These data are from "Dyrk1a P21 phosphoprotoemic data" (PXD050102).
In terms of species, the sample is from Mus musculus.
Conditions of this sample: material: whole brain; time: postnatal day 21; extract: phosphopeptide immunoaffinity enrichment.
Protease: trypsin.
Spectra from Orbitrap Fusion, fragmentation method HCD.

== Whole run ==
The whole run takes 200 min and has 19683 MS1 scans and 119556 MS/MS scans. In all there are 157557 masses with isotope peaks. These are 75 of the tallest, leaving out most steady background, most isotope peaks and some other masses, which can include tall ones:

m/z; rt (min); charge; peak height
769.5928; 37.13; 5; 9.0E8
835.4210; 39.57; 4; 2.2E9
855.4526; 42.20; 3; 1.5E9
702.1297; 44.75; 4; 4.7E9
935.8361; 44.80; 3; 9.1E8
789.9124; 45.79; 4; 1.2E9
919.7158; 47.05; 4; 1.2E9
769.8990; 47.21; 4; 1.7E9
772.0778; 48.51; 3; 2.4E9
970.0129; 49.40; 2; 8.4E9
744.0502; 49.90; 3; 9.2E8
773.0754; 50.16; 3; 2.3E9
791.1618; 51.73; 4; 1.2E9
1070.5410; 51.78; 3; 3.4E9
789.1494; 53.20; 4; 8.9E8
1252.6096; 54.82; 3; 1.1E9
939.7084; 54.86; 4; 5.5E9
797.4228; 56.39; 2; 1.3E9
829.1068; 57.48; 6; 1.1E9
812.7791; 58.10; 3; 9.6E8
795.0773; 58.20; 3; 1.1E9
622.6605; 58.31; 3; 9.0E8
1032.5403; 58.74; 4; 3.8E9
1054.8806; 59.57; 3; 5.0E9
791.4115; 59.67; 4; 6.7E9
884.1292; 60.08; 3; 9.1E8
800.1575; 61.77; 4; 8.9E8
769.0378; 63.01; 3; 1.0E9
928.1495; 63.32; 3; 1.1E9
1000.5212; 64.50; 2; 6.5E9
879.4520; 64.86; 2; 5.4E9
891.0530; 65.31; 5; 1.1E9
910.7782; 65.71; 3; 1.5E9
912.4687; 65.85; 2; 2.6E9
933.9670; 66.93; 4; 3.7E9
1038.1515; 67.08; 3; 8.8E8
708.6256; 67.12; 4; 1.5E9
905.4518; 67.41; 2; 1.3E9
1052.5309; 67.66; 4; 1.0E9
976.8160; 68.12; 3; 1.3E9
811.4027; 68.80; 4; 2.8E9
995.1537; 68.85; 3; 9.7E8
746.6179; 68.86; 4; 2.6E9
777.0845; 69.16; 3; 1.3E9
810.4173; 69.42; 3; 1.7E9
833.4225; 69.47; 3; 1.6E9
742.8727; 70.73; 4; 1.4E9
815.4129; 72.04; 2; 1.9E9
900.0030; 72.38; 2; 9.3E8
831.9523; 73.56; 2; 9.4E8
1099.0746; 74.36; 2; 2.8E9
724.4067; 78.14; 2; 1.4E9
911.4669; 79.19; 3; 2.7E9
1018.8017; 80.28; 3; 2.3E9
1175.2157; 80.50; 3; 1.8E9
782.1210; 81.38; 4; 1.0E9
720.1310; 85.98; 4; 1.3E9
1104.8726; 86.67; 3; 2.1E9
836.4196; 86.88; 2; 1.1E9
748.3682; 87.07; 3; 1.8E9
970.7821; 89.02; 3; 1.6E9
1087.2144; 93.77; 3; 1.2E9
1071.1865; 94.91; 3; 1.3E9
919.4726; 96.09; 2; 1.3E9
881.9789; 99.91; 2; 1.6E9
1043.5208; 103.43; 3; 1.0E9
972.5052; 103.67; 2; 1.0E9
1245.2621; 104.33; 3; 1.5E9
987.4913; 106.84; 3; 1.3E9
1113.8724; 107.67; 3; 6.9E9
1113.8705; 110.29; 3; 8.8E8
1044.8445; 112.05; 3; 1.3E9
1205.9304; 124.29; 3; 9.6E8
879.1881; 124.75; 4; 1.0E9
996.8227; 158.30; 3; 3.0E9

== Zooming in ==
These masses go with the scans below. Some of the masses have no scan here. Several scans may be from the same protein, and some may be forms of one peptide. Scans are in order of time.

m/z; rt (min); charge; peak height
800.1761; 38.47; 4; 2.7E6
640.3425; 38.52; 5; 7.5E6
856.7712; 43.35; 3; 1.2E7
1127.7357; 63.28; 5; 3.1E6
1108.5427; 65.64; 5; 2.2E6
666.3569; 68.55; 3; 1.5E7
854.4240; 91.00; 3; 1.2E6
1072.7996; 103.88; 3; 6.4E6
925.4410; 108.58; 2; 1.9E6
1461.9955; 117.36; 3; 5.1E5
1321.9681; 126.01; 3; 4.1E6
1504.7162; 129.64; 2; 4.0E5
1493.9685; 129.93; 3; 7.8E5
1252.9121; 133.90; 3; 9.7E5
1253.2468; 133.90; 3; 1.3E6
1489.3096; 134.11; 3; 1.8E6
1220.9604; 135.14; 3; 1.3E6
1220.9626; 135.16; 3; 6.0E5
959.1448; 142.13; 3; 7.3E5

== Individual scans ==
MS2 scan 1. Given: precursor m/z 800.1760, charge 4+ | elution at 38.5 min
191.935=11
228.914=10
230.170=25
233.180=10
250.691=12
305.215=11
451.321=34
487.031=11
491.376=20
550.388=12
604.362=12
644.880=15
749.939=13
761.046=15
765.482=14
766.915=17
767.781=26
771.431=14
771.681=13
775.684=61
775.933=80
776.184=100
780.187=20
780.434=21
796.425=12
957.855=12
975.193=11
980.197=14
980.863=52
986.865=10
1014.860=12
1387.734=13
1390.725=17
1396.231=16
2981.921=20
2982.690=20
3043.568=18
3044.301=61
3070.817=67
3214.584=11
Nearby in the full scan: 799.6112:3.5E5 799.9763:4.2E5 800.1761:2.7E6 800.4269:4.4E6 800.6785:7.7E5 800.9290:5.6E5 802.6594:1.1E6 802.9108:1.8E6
Peptide call: [+304.2071]-AEVHK[+304.2071]DEDS[+79.9663]AK[+304.2071]DDNTVK[+304.2071] (90%)
Protein: Mono-ADP ribosylhydrolase 2 (Macrod2, A2AS33)
Peak identities: {"305.215": "cleaved tag", "451.321": "y1", "550.388": "y2", "604.362": "b3", "644.880": "b6^2", "749.939": "y8^2", "765.482": "y4", "766.915": "b8^2", "775.684": "precursor-98^4", "775.933": "precursor-98^4+i", "776.184": "precursor-98^4+2i"}

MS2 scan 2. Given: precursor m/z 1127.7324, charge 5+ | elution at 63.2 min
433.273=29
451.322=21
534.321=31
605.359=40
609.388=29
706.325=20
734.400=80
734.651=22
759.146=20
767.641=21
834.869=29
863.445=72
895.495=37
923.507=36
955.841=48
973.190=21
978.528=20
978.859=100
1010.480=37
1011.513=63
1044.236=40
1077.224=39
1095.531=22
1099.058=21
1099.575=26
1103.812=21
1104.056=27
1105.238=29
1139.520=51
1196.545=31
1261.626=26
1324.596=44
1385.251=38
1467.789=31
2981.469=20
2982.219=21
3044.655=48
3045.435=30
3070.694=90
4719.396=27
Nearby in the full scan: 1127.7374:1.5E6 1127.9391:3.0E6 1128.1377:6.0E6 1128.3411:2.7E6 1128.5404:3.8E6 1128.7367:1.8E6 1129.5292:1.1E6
Peptide call: [+304.2071]-QTAEEM[+15.9949]EGQSQEADGVNTT[+79.9663]PVPS[+79.9663]PASEDK[+304.2071]AEVHK[+304.2071]DEDSAK[+304.2071] (50%) or [+304.2071]-QTAEEM[+15.9949]EGQSQEADGVNTT[+79.9663]PVPSPAS[+79.9663]EDK[+304.2071]AEVHK[+304.2071]DEDSAK[+304.2071] (15%) or [+304.2071]-QTAEEM[+15.9949]EGQSQEADGVNT[+79.9663]TPVPS[+79.9663]PASEDK[+304.2071]AEVHK[+304.2071]DEDSAK[+304.2071] (10%)
The site of the modification is ambiguous.
Protein: Mono-ADP ribosylhydrolase 2 (Macrod2, A2AS33), if the peptide is right
Peak identities (top candidate): {"433.273": "b1", "451.322": "y1", "534.321": "b2", "605.359": "b3", "609.388": "y3", "734.400": "b4", "863.445": "b5", "923.507": "y17^3", "1010.480": "b6", "1011.513": "y19^3", "1139.520": "b7", "1196.545": "b8", "1324.596": "b9", "1467.789": "y19-98^2"}

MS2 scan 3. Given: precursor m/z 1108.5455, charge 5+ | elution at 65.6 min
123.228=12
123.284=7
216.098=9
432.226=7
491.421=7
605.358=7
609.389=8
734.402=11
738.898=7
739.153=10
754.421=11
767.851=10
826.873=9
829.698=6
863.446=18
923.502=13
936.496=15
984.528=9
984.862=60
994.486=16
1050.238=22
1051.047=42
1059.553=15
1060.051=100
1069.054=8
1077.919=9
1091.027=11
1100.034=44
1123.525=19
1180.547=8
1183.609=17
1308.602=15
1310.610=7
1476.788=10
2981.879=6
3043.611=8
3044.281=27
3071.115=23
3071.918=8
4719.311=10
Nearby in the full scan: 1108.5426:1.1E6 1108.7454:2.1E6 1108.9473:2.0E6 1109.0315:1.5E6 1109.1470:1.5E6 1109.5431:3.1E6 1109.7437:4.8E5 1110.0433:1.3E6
Peptide call: [+304.2071]-QTAEEMEGQSQEADGVNTT[+79.9663]PVPSPASEDK[+304.2071]AEVHK[+304.2071]DEDSAK[+304.2071] (60%) or [+304.2071]-QTAEEMEGQSQEADGVNT[+79.9663]TPVPSPASEDK[+304.2071]AEVHK[+304.2071]DEDSAK[+304.2071] (15%) or [+304.2071]-QTAEEMEGQSQEADGVNTTPVPS[+79.9663]PASEDK[+304.2071]AEVHK[+304.2071]DEDSAK[+304.2071] (10%)
The site of the modification is ambiguous.
Protein: Mono-ADP ribosylhydrolase 2 (Macrod2, A2AS33)
Peak identities (top candidate): {"605.358": "b3", "609.389": "y3", "734.402": "b4", "863.446": "b5", "923.502": "y17^3", "984.862": "y19^3", "994.486": "b6", "1050.238": "y21^3", "1123.525": "b7", "1180.547": "b8", "1308.602": "b9", "1476.788": "y19^2"}

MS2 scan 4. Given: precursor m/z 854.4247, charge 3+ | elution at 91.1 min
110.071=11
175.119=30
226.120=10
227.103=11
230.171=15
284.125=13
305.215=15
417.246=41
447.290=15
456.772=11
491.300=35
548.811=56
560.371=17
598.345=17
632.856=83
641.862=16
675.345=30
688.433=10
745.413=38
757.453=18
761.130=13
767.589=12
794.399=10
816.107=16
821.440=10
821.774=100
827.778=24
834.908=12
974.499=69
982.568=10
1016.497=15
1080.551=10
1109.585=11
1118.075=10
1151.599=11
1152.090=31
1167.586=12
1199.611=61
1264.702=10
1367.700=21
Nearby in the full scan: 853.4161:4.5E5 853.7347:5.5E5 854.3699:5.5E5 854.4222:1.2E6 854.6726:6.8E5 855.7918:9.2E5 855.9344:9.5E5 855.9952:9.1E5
Peptide call: [+304.2071]-EK[+304.2071]DDVS[+79.9663]PQPLMTDLER (90%)
Protein: Vacuolar protein sorting 13D (Vps13d, B1ART2)
Peak identities: {"175.119": "y1", "226.120": "internal PQ", "305.215": "cleaved tag", "417.246": "y3", "491.300": "b3^2", "548.811": "b4^2", "598.345": "b5^2", "632.856": "b6-98^2", "745.413": "b8-98^2", "794.399": "b8^2", "821.774": "precursor-98^3", "974.499": "y8", "1199.611": "y10", "1264.702": "b6-98", "1367.700": "y12-98"}

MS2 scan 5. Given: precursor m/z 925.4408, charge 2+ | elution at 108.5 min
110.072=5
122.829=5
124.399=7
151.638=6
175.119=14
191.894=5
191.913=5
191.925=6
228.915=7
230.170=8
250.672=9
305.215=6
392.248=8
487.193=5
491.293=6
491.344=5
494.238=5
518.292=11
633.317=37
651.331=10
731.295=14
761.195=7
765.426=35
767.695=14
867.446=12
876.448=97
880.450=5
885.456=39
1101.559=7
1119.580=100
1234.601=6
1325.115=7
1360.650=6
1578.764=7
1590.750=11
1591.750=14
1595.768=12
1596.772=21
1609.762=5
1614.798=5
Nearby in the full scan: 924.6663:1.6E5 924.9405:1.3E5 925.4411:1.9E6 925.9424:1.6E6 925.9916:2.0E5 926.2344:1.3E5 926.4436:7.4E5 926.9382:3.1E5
Peptide call: [+304.2071]-SGS[+79.9663]DPAADAATSFLR (90%)
Protein: Isoform Br2 of Ankyrin-1 (Ank1, Q02357-2) (or a close relative)
Peak identities: {"175.119": "y1", "305.215": "cleaved tag", "392.248": "b1", "518.292": "b3-98", "633.317": "b4-98", "731.295": "b4", "765.426": "y7", "876.448": "precursor-98^2", "880.450": "y8", "1101.559": "y11-18", "1119.580": "y11", "1234.601": "y12", "1360.650": "y14-98"}

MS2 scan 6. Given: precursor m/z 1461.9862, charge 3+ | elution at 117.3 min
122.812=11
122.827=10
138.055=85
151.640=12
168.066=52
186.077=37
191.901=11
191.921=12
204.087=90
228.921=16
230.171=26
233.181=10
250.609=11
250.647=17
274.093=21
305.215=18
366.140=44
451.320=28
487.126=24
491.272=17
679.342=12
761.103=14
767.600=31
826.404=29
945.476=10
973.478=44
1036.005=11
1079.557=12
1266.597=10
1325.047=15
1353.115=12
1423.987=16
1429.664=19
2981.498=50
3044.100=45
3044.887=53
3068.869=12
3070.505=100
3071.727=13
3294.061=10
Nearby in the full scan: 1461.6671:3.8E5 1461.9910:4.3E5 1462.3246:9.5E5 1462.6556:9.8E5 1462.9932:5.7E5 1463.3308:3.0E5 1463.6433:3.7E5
Peptide call: [+304.2071]-MNEFFPVDDNNEGTDADMK[+304.2071]EDS[+79.9663]DESGPEEK[+304.2071] (50%)
Protein: Mono-ADP ribosylhydrolase 2 (Macrod2, A2AS33), if the peptide is right
Peak identities: {"305.215": "cleaved tag", "451.320": "y1", "679.342": "b3", "826.404": "b4", "973.478": "b5", "1036.005": "y13-98^2", "1079.557": "y7"}

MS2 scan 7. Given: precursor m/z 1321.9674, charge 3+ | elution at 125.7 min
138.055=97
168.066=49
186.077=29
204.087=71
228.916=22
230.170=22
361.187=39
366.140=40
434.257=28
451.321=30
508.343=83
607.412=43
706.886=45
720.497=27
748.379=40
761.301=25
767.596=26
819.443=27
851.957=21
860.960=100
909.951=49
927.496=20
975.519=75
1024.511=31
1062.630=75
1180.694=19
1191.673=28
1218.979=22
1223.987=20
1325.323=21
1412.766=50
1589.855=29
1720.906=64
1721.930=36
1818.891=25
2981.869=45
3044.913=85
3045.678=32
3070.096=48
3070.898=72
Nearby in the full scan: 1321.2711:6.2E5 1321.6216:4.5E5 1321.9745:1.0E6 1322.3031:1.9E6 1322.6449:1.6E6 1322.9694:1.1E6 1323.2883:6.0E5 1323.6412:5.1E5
Peptide call: [+304.2071]-EAQDK[+304.2071]S[+79.9663]YPQT[+79.9663]PPPS[+79.9663]PSVDEPNMLVGK[+304.2071] (98%)
Protein: Vacuolar protein sorting 13D (Vps13d, B1ART2)
Peak identities: {"434.257": "b1", "451.321": "y1", "508.343": "y2", "607.412": "y3", "706.886": "b7-98^2", "720.497": "y4", "748.379": "b4", "819.443": "b9-98^2", "909.951": "b10-98^2", "975.519": "y16-98^2", "1024.511": "y16^2", "1062.630": "y7", "1180.694": "b5", "1191.673": "y8", "1412.766": "b7-98", "1589.855": "y12", "1818.891": "b10-98"}

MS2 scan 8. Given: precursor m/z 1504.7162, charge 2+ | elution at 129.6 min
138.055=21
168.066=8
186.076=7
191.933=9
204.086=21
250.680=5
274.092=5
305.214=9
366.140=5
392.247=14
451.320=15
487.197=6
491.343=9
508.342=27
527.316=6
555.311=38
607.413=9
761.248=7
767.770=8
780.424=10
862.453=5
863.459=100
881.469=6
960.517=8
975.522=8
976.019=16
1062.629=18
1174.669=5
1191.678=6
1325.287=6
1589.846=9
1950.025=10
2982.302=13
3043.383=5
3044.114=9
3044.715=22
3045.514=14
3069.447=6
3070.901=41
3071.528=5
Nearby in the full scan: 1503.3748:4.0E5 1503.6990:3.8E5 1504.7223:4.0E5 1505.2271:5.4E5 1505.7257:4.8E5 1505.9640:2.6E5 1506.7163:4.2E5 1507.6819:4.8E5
Against scan 7, this peptide measures about 955.46 Da lighter. Shared peaks include that scan's y1, y2, y3, y7, y8 and y12.
Peptide call: [+304.2071]-SYPQT[+79.9663]PPPS[+79.9663]PSVDEPNMLVGK[+304.2071] (95%)
Protein: Vacuolar protein sorting 13D (Vps13d, B1ART2)
Peak identities: {"305.214": "cleaved tag", "392.247": "b1", "451.320": "y1", "508.342": "y2", "527.316": "a2", "555.311": "b2", "607.413": "y3", "780.424": "b4", "863.459": "b5-98", "960.517": "b6-98", "975.522": "y16-98^2", "976.019": "y16-98^2+i", "1062.629": "y7", "1191.678": "y8", "1589.846": "y12", "1950.025": "y16-98"}

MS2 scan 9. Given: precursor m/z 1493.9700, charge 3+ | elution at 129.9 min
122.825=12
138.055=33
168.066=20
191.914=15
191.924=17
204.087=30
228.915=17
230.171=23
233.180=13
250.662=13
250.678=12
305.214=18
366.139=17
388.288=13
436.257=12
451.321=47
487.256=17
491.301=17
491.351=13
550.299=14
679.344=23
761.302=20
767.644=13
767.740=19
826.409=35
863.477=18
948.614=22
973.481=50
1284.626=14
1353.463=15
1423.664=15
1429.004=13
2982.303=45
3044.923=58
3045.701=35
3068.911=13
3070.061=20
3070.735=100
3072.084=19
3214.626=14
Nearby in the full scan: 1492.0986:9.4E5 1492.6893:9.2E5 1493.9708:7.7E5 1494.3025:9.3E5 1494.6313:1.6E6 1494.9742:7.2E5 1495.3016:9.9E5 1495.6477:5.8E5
Peptide call: [+304.2071]-MNEFFPVDDNNEGTDADM[+15.9949]K[+304.2071]EDS[+79.9663]DES[+79.9663]GPEEK[+304.2071] (55%) or [+304.2071]-MNEFFPVDDNNEGT[+79.9663]DADM[+15.9949]K[+304.2071]EDSDES[+79.9663]GPEEK[+304.2071] (20%) or [+304.2071]-MNEFFPVDDNNEGT[+79.9663]DADM[+15.9949]K[+304.2071]EDS[+79.9663]DESGPEEK[+304.2071] (15%)
The site of the modification is ambiguous.
Protein: Mono-ADP ribosylhydrolase 2 (Macrod2, A2AS33)
Peak identities (top candidate): {"305.214": "cleaved tag", "436.257": "b1", "451.321": "y1", "550.299": "b2", "679.344": "b3", "826.409": "b4", "863.477": "y5", "973.481": "b5", "1284.626": "b8"}

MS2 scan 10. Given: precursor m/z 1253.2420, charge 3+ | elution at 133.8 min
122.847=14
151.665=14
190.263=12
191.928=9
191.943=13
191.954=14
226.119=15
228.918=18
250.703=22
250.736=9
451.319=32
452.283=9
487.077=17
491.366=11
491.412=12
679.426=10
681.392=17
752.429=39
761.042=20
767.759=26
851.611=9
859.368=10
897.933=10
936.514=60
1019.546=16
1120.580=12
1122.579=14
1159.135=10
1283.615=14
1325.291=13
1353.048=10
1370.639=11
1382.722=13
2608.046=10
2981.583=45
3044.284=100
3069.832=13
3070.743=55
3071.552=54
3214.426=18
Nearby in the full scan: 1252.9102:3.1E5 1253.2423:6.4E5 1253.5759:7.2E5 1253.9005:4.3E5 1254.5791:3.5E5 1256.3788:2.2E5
Peptide call: [+304.2071]-FAASAPTS[+79.9663]PC[+57.0215]PNS[+79.9663]PLPQLSSC[+57.0215]GEPC[+57.0215]VEK[+304.2071] at M+1 (70%) or [+304.2071]-FAASAPT[+79.9663]SPC[+57.0215]PNS[+79.9663]PLPQLSSC[+57.0215]GEPC[+57.0215]VEK[+304.2071] at M+1 (10%)
The site of the modification is ambiguous.
Protein: Vacuolar protein sorting 13D (Vps13d, B1ART2), if the peptide is right
Peak identities (top candidate): {"451.319": "y1", "452.283": "b1", "679.426": "y3", "681.392": "b4", "752.429": "b5", "897.933": "y13^2", "936.514": "y5", "1019.546": "b8-98", "1122.579": "y7"}

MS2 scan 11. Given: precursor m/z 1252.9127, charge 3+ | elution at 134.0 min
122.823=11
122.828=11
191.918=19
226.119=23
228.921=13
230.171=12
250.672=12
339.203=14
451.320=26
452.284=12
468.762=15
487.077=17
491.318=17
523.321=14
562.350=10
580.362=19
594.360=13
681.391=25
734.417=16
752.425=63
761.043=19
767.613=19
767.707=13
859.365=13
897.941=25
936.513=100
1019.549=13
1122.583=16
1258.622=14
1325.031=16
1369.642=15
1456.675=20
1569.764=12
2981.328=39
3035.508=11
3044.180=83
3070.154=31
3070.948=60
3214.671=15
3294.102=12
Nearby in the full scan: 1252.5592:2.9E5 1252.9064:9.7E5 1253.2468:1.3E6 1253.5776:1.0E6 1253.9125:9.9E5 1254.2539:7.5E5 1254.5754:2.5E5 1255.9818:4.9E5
Peptide call: [+304.2071]-FAASAPTS[+79.9663]PC[+57.0215]PNS[+79.9663]PLPQLSSC[+57.0215]GEPC[+57.0215]VEK[+304.2071] (85%) or [+304.2071]-FAASAPT[+79.9663]SPC[+57.0215]PNS[+79.9663]PLPQLSSC[+57.0215]GEPC[+57.0215]VEK[+304.2071] (15%)
The site of the modification is ambiguous.
Protein: Vacuolar protein sorting 13D (Vps13d, B1ART2)
Peak identities (top candidate): {"226.119": "internal PQ", "339.203": "internal LPQ", "451.320": "y1", "452.284": "b1", "468.762": "y5^2", "523.321": "b2", "562.350": "y2-18", "580.362": "y2", "594.360": "b3", "681.391": "b4", "734.417": "b5-18", "752.425": "b5", "897.941": "y13^2", "936.513": "y5", "1019.549": "b8-98", "1122.583": "y7", "1369.642": "y9", "1456.675": "y10", "1569.764": "y11"}

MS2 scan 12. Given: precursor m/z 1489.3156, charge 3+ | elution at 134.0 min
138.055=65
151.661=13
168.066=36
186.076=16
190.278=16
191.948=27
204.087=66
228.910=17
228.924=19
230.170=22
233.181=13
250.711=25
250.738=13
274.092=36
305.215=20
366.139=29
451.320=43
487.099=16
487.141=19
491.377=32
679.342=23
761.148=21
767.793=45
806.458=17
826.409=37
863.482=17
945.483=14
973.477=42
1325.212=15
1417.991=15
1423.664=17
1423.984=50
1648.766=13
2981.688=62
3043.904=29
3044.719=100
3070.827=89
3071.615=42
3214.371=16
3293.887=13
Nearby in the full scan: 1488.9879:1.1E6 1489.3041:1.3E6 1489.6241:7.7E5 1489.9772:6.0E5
Peptide call: [+304.2071]-MNEFFPVDDNNEGTDADMK[+304.2071]EDS[+79.9663]DES[+79.9663]GPEEK[+304.2071] at M+2 (40%) or [+304.2071]-MNEFFPVDDNNEGT[+79.9663]DADMK[+304.2071]EDSDES[+79.9663]GPEEK[+304.2071] at M+2 (10%) or [+304.2071]-MNEFFPVDDNNEGT[+79.9663]DADMK[+304.2071]EDS[+79.9663]DESGPEEK[+304.2071] at M+2 (5%)
The site of the modification is ambiguous.
Protein: Mono-ADP ribosylhydrolase 2 (Macrod2, A2AS33), if the peptide is right
Peak identities (top candidate): {"305.215": "cleaved tag", "451.320": "y1", "679.342": "b3", "806.458": "y4", "826.409": "b4", "863.482": "y5", "945.483": "a5", "973.477": "b5"}

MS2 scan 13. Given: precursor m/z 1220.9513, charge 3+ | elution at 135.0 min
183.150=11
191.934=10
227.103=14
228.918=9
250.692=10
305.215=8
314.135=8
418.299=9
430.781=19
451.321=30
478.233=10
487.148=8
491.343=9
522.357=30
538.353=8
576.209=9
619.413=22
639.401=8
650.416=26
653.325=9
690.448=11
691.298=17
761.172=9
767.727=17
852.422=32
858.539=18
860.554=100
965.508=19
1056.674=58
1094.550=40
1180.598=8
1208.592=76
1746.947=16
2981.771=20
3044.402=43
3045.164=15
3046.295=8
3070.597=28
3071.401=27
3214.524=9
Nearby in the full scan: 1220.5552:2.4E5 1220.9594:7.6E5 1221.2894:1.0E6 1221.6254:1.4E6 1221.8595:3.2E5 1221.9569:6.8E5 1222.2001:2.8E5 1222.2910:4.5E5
Peptide call: [+304.2071]-STC[+57.0215]AQLENPS[+79.9663]VETLPESTFEPVPIQAK[+304.2071] (55%) or [+304.2071]-STC[+57.0215]AQLENPSVET[+79.9663]LPESTFEPVPIQAK[+304.2071] (25%) or [+304.2071]-STC[+57.0215]AQLENPSVETLPES[+79.9663]TFEPVPIQAK[+304.2071] (5%)
The site of the modification is ambiguous.
Protein: Angiotensinogen (Agt, P11859)
Peak identities (top candidate): {"227.103": "internal PE", "305.215": "cleaved tag", "314.135": "internal PES", "430.781": "y5^2", "451.321": "y1", "522.357": "y2", "650.416": "y3", "653.325": "b3", "691.298": "internal PESTFE", "852.422": "b5", "860.554": "y5", "965.508": "b6", "1056.674": "y7", "1094.550": "b7", "1180.598": "a8", "1208.592": "b8", "1746.947": "y13", "3070.597": "y25-98"}

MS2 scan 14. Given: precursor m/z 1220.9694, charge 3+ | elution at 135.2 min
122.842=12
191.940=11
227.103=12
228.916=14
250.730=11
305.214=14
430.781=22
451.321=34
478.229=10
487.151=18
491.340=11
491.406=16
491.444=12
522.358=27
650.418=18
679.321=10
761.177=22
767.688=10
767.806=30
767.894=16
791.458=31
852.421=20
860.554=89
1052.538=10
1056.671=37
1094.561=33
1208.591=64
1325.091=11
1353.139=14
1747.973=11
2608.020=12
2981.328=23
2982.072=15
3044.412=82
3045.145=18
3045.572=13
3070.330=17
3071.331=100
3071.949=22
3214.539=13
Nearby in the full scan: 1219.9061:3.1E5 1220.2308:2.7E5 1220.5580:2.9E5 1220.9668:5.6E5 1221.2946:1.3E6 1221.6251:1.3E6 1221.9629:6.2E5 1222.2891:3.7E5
Peptide call: [+304.2071]-STC[+57.0215]AQLENPSVETLPES[+79.9663]TFEPVPIQAK[+304.2071] (30%) or [+304.2071]-STC[+57.0215]AQLENPS[+79.9663]VETLPESTFEPVPIQAK[+304.2071] (25%) or [+304.2071]-STC[+57.0215]AQLENPSVETLPEST[+79.9663]FEPVPIQAK[+304.2071] (20%) or [+304.2071]-STC[+57.0215]AQLENPSVET[+79.9663]LPESTFEPVPIQAK[+304.2071] (15%)
The site of the modification is ambiguous.
Protein: Angiotensinogen (Agt, P11859)
Peak identities (top candidate): {"305.214": "cleaved tag", "430.781": "y5^2", "451.321": "y1", "522.358": "y2", "650.418": "y3", "852.421": "b5", "860.554": "y5", "1056.671": "y7", "1208.591": "b8"}

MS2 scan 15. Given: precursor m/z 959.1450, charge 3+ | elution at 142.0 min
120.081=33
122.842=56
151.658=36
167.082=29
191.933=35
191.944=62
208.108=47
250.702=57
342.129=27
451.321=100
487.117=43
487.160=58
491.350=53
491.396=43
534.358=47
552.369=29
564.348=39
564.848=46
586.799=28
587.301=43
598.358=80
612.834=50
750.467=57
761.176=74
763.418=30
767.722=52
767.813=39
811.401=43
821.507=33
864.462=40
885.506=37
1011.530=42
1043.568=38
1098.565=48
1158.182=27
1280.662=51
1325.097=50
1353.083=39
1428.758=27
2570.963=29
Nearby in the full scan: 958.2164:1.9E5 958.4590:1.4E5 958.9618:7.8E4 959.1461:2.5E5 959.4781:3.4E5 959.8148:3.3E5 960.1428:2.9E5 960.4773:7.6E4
Peptide call: [+304.2071]-ESELTFSLS[+79.9663]PDELGTSSIM[+15.9949]K[+304.2071] (90%)
Protein: Vacuolar protein sorting 13D (Vps13d, B1ART2)
Peak identities: {"120.081": "imm. F", "342.129": "internal PDE", "451.321": "y1", "534.358": "y2-64", "598.358": "y2", "763.418": "b4", "821.507": "y5-64", "864.462": "b5", "885.506": "y5", "1011.530": "b6", "1043.568": "y7", "1098.565": "b7", "1280.662": "b9-98"}

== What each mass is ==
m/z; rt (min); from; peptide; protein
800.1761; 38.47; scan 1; [+304.2071]-AEVHK[+304.2071]DEDS[+79.9663]AK[+304.2071]DDNTVK[+304.2071]; Macrod2
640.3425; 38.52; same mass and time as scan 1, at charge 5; [+304.2071]-AEVHK[+304.2071]DEDS[+79.9663]AK[+304.2071]DDNTVK[+304.2071]; Macrod2
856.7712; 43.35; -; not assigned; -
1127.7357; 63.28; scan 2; [+304.2071]-QTAEEM[+15.9949]EGQSQEADGVNTT[+79.9663]PVPS[+79.9663]PASEDK[+304.2071]AEVHK[+304.2071]DEDSAK[+304.2071] (only a guess); Macrod2, if the peptide is right
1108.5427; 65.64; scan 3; [+304.2071]-QTAEEMEGQSQEADGVNTT[+79.9663]PVPSPASEDK[+304.2071]AEVHK[+304.2071]DEDSAK[+304.2071] (site uncertain); Macrod2
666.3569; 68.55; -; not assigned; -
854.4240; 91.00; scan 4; [+304.2071]-EK[+304.2071]DDVS[+79.9663]PQPLMTDLER; Vps13d
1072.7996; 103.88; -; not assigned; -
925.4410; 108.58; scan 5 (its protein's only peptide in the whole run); [+304.2071]-SGS[+79.9663]DPAADAATSFLR; Ank1 (or a close relative) (rests on one peptide)
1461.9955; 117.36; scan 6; [+304.2071]-MNEFFPVDDNNEGTDADMK[+304.2071]EDS[+79.9663]DESGPEEK[+304.2071] (uncertain); Macrod2, if the peptide is right
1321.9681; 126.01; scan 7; [+304.2071]-EAQDK[+304.2071]S[+79.9663]YPQT[+79.9663]PPPS[+79.9663]PSVDEPNMLVGK[+304.2071]; Vps13d
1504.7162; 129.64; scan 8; [+304.2071]-SYPQT[+79.9663]PPPS[+79.9663]PSVDEPNMLVGK[+304.2071]; Vps13d
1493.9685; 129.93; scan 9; [+304.2071]-MNEFFPVDDNNEGTDADM[+15.9949]K[+304.2071]EDS[+79.9663]DES[+79.9663]GPEEK[+304.2071] (site uncertain); Macrod2
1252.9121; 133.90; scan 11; [+304.2071]-FAASAPTS[+79.9663]PC[+57.0215]PNS[+79.9663]PLPQLSSC[+57.0215]GEPC[+57.0215]VEK[+304.2071] (site uncertain); Vps13d
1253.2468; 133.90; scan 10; [+304.2071]-FAASAPTS[+79.9663]PC[+57.0215]PNS[+79.9663]PLPQLSSC[+57.0215]GEPC[+57.0215]VEK[+304.2071] at M+1 (uncertain); Vps13d, if the peptide is right
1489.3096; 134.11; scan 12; [+304.2071]-MNEFFPVDDNNEGTDADMK[+304.2071]EDS[+79.9663]DES[+79.9663]GPEEK[+304.2071] at M+2 (only a guess); Macrod2, if the peptide is right
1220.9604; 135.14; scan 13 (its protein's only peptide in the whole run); [+304.2071]-STC[+57.0215]AQLENPS[+79.9663]VETLPESTFEPVPIQAK[+304.2071] (site uncertain); Agt (rests on one peptide)
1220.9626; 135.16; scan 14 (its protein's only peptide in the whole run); [+304.2071]-STC[+57.0215]AQLENPSVETLPES[+79.9663]TFEPVPIQAK[+304.2071] (site uncertain); Agt (rests on one peptide)
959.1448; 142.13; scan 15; [+304.2071]-ESELTFSLS[+79.9663]PDELGTSSIM[+15.9949]K[+304.2071]; Vps13d

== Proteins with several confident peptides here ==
- Scans 1, 3 and 9: 3 peptides of Mono-ADP ribosylhydrolase 2 (Macrod2, A2AS33). These scans cover residues 236-311 of its 423 residues. Scans 2, 6 and 12 may belong here too.
- Scans 4, 7, 8, 11 and 15: 5 peptides of Vacuolar protein sorting 13D (Vps13d, B1ART2). These scans cover residues 1134-1149, 1506-1525, 1562-1589 and 1753-1778 of its 4390 residues. Scan 10 may belong here too.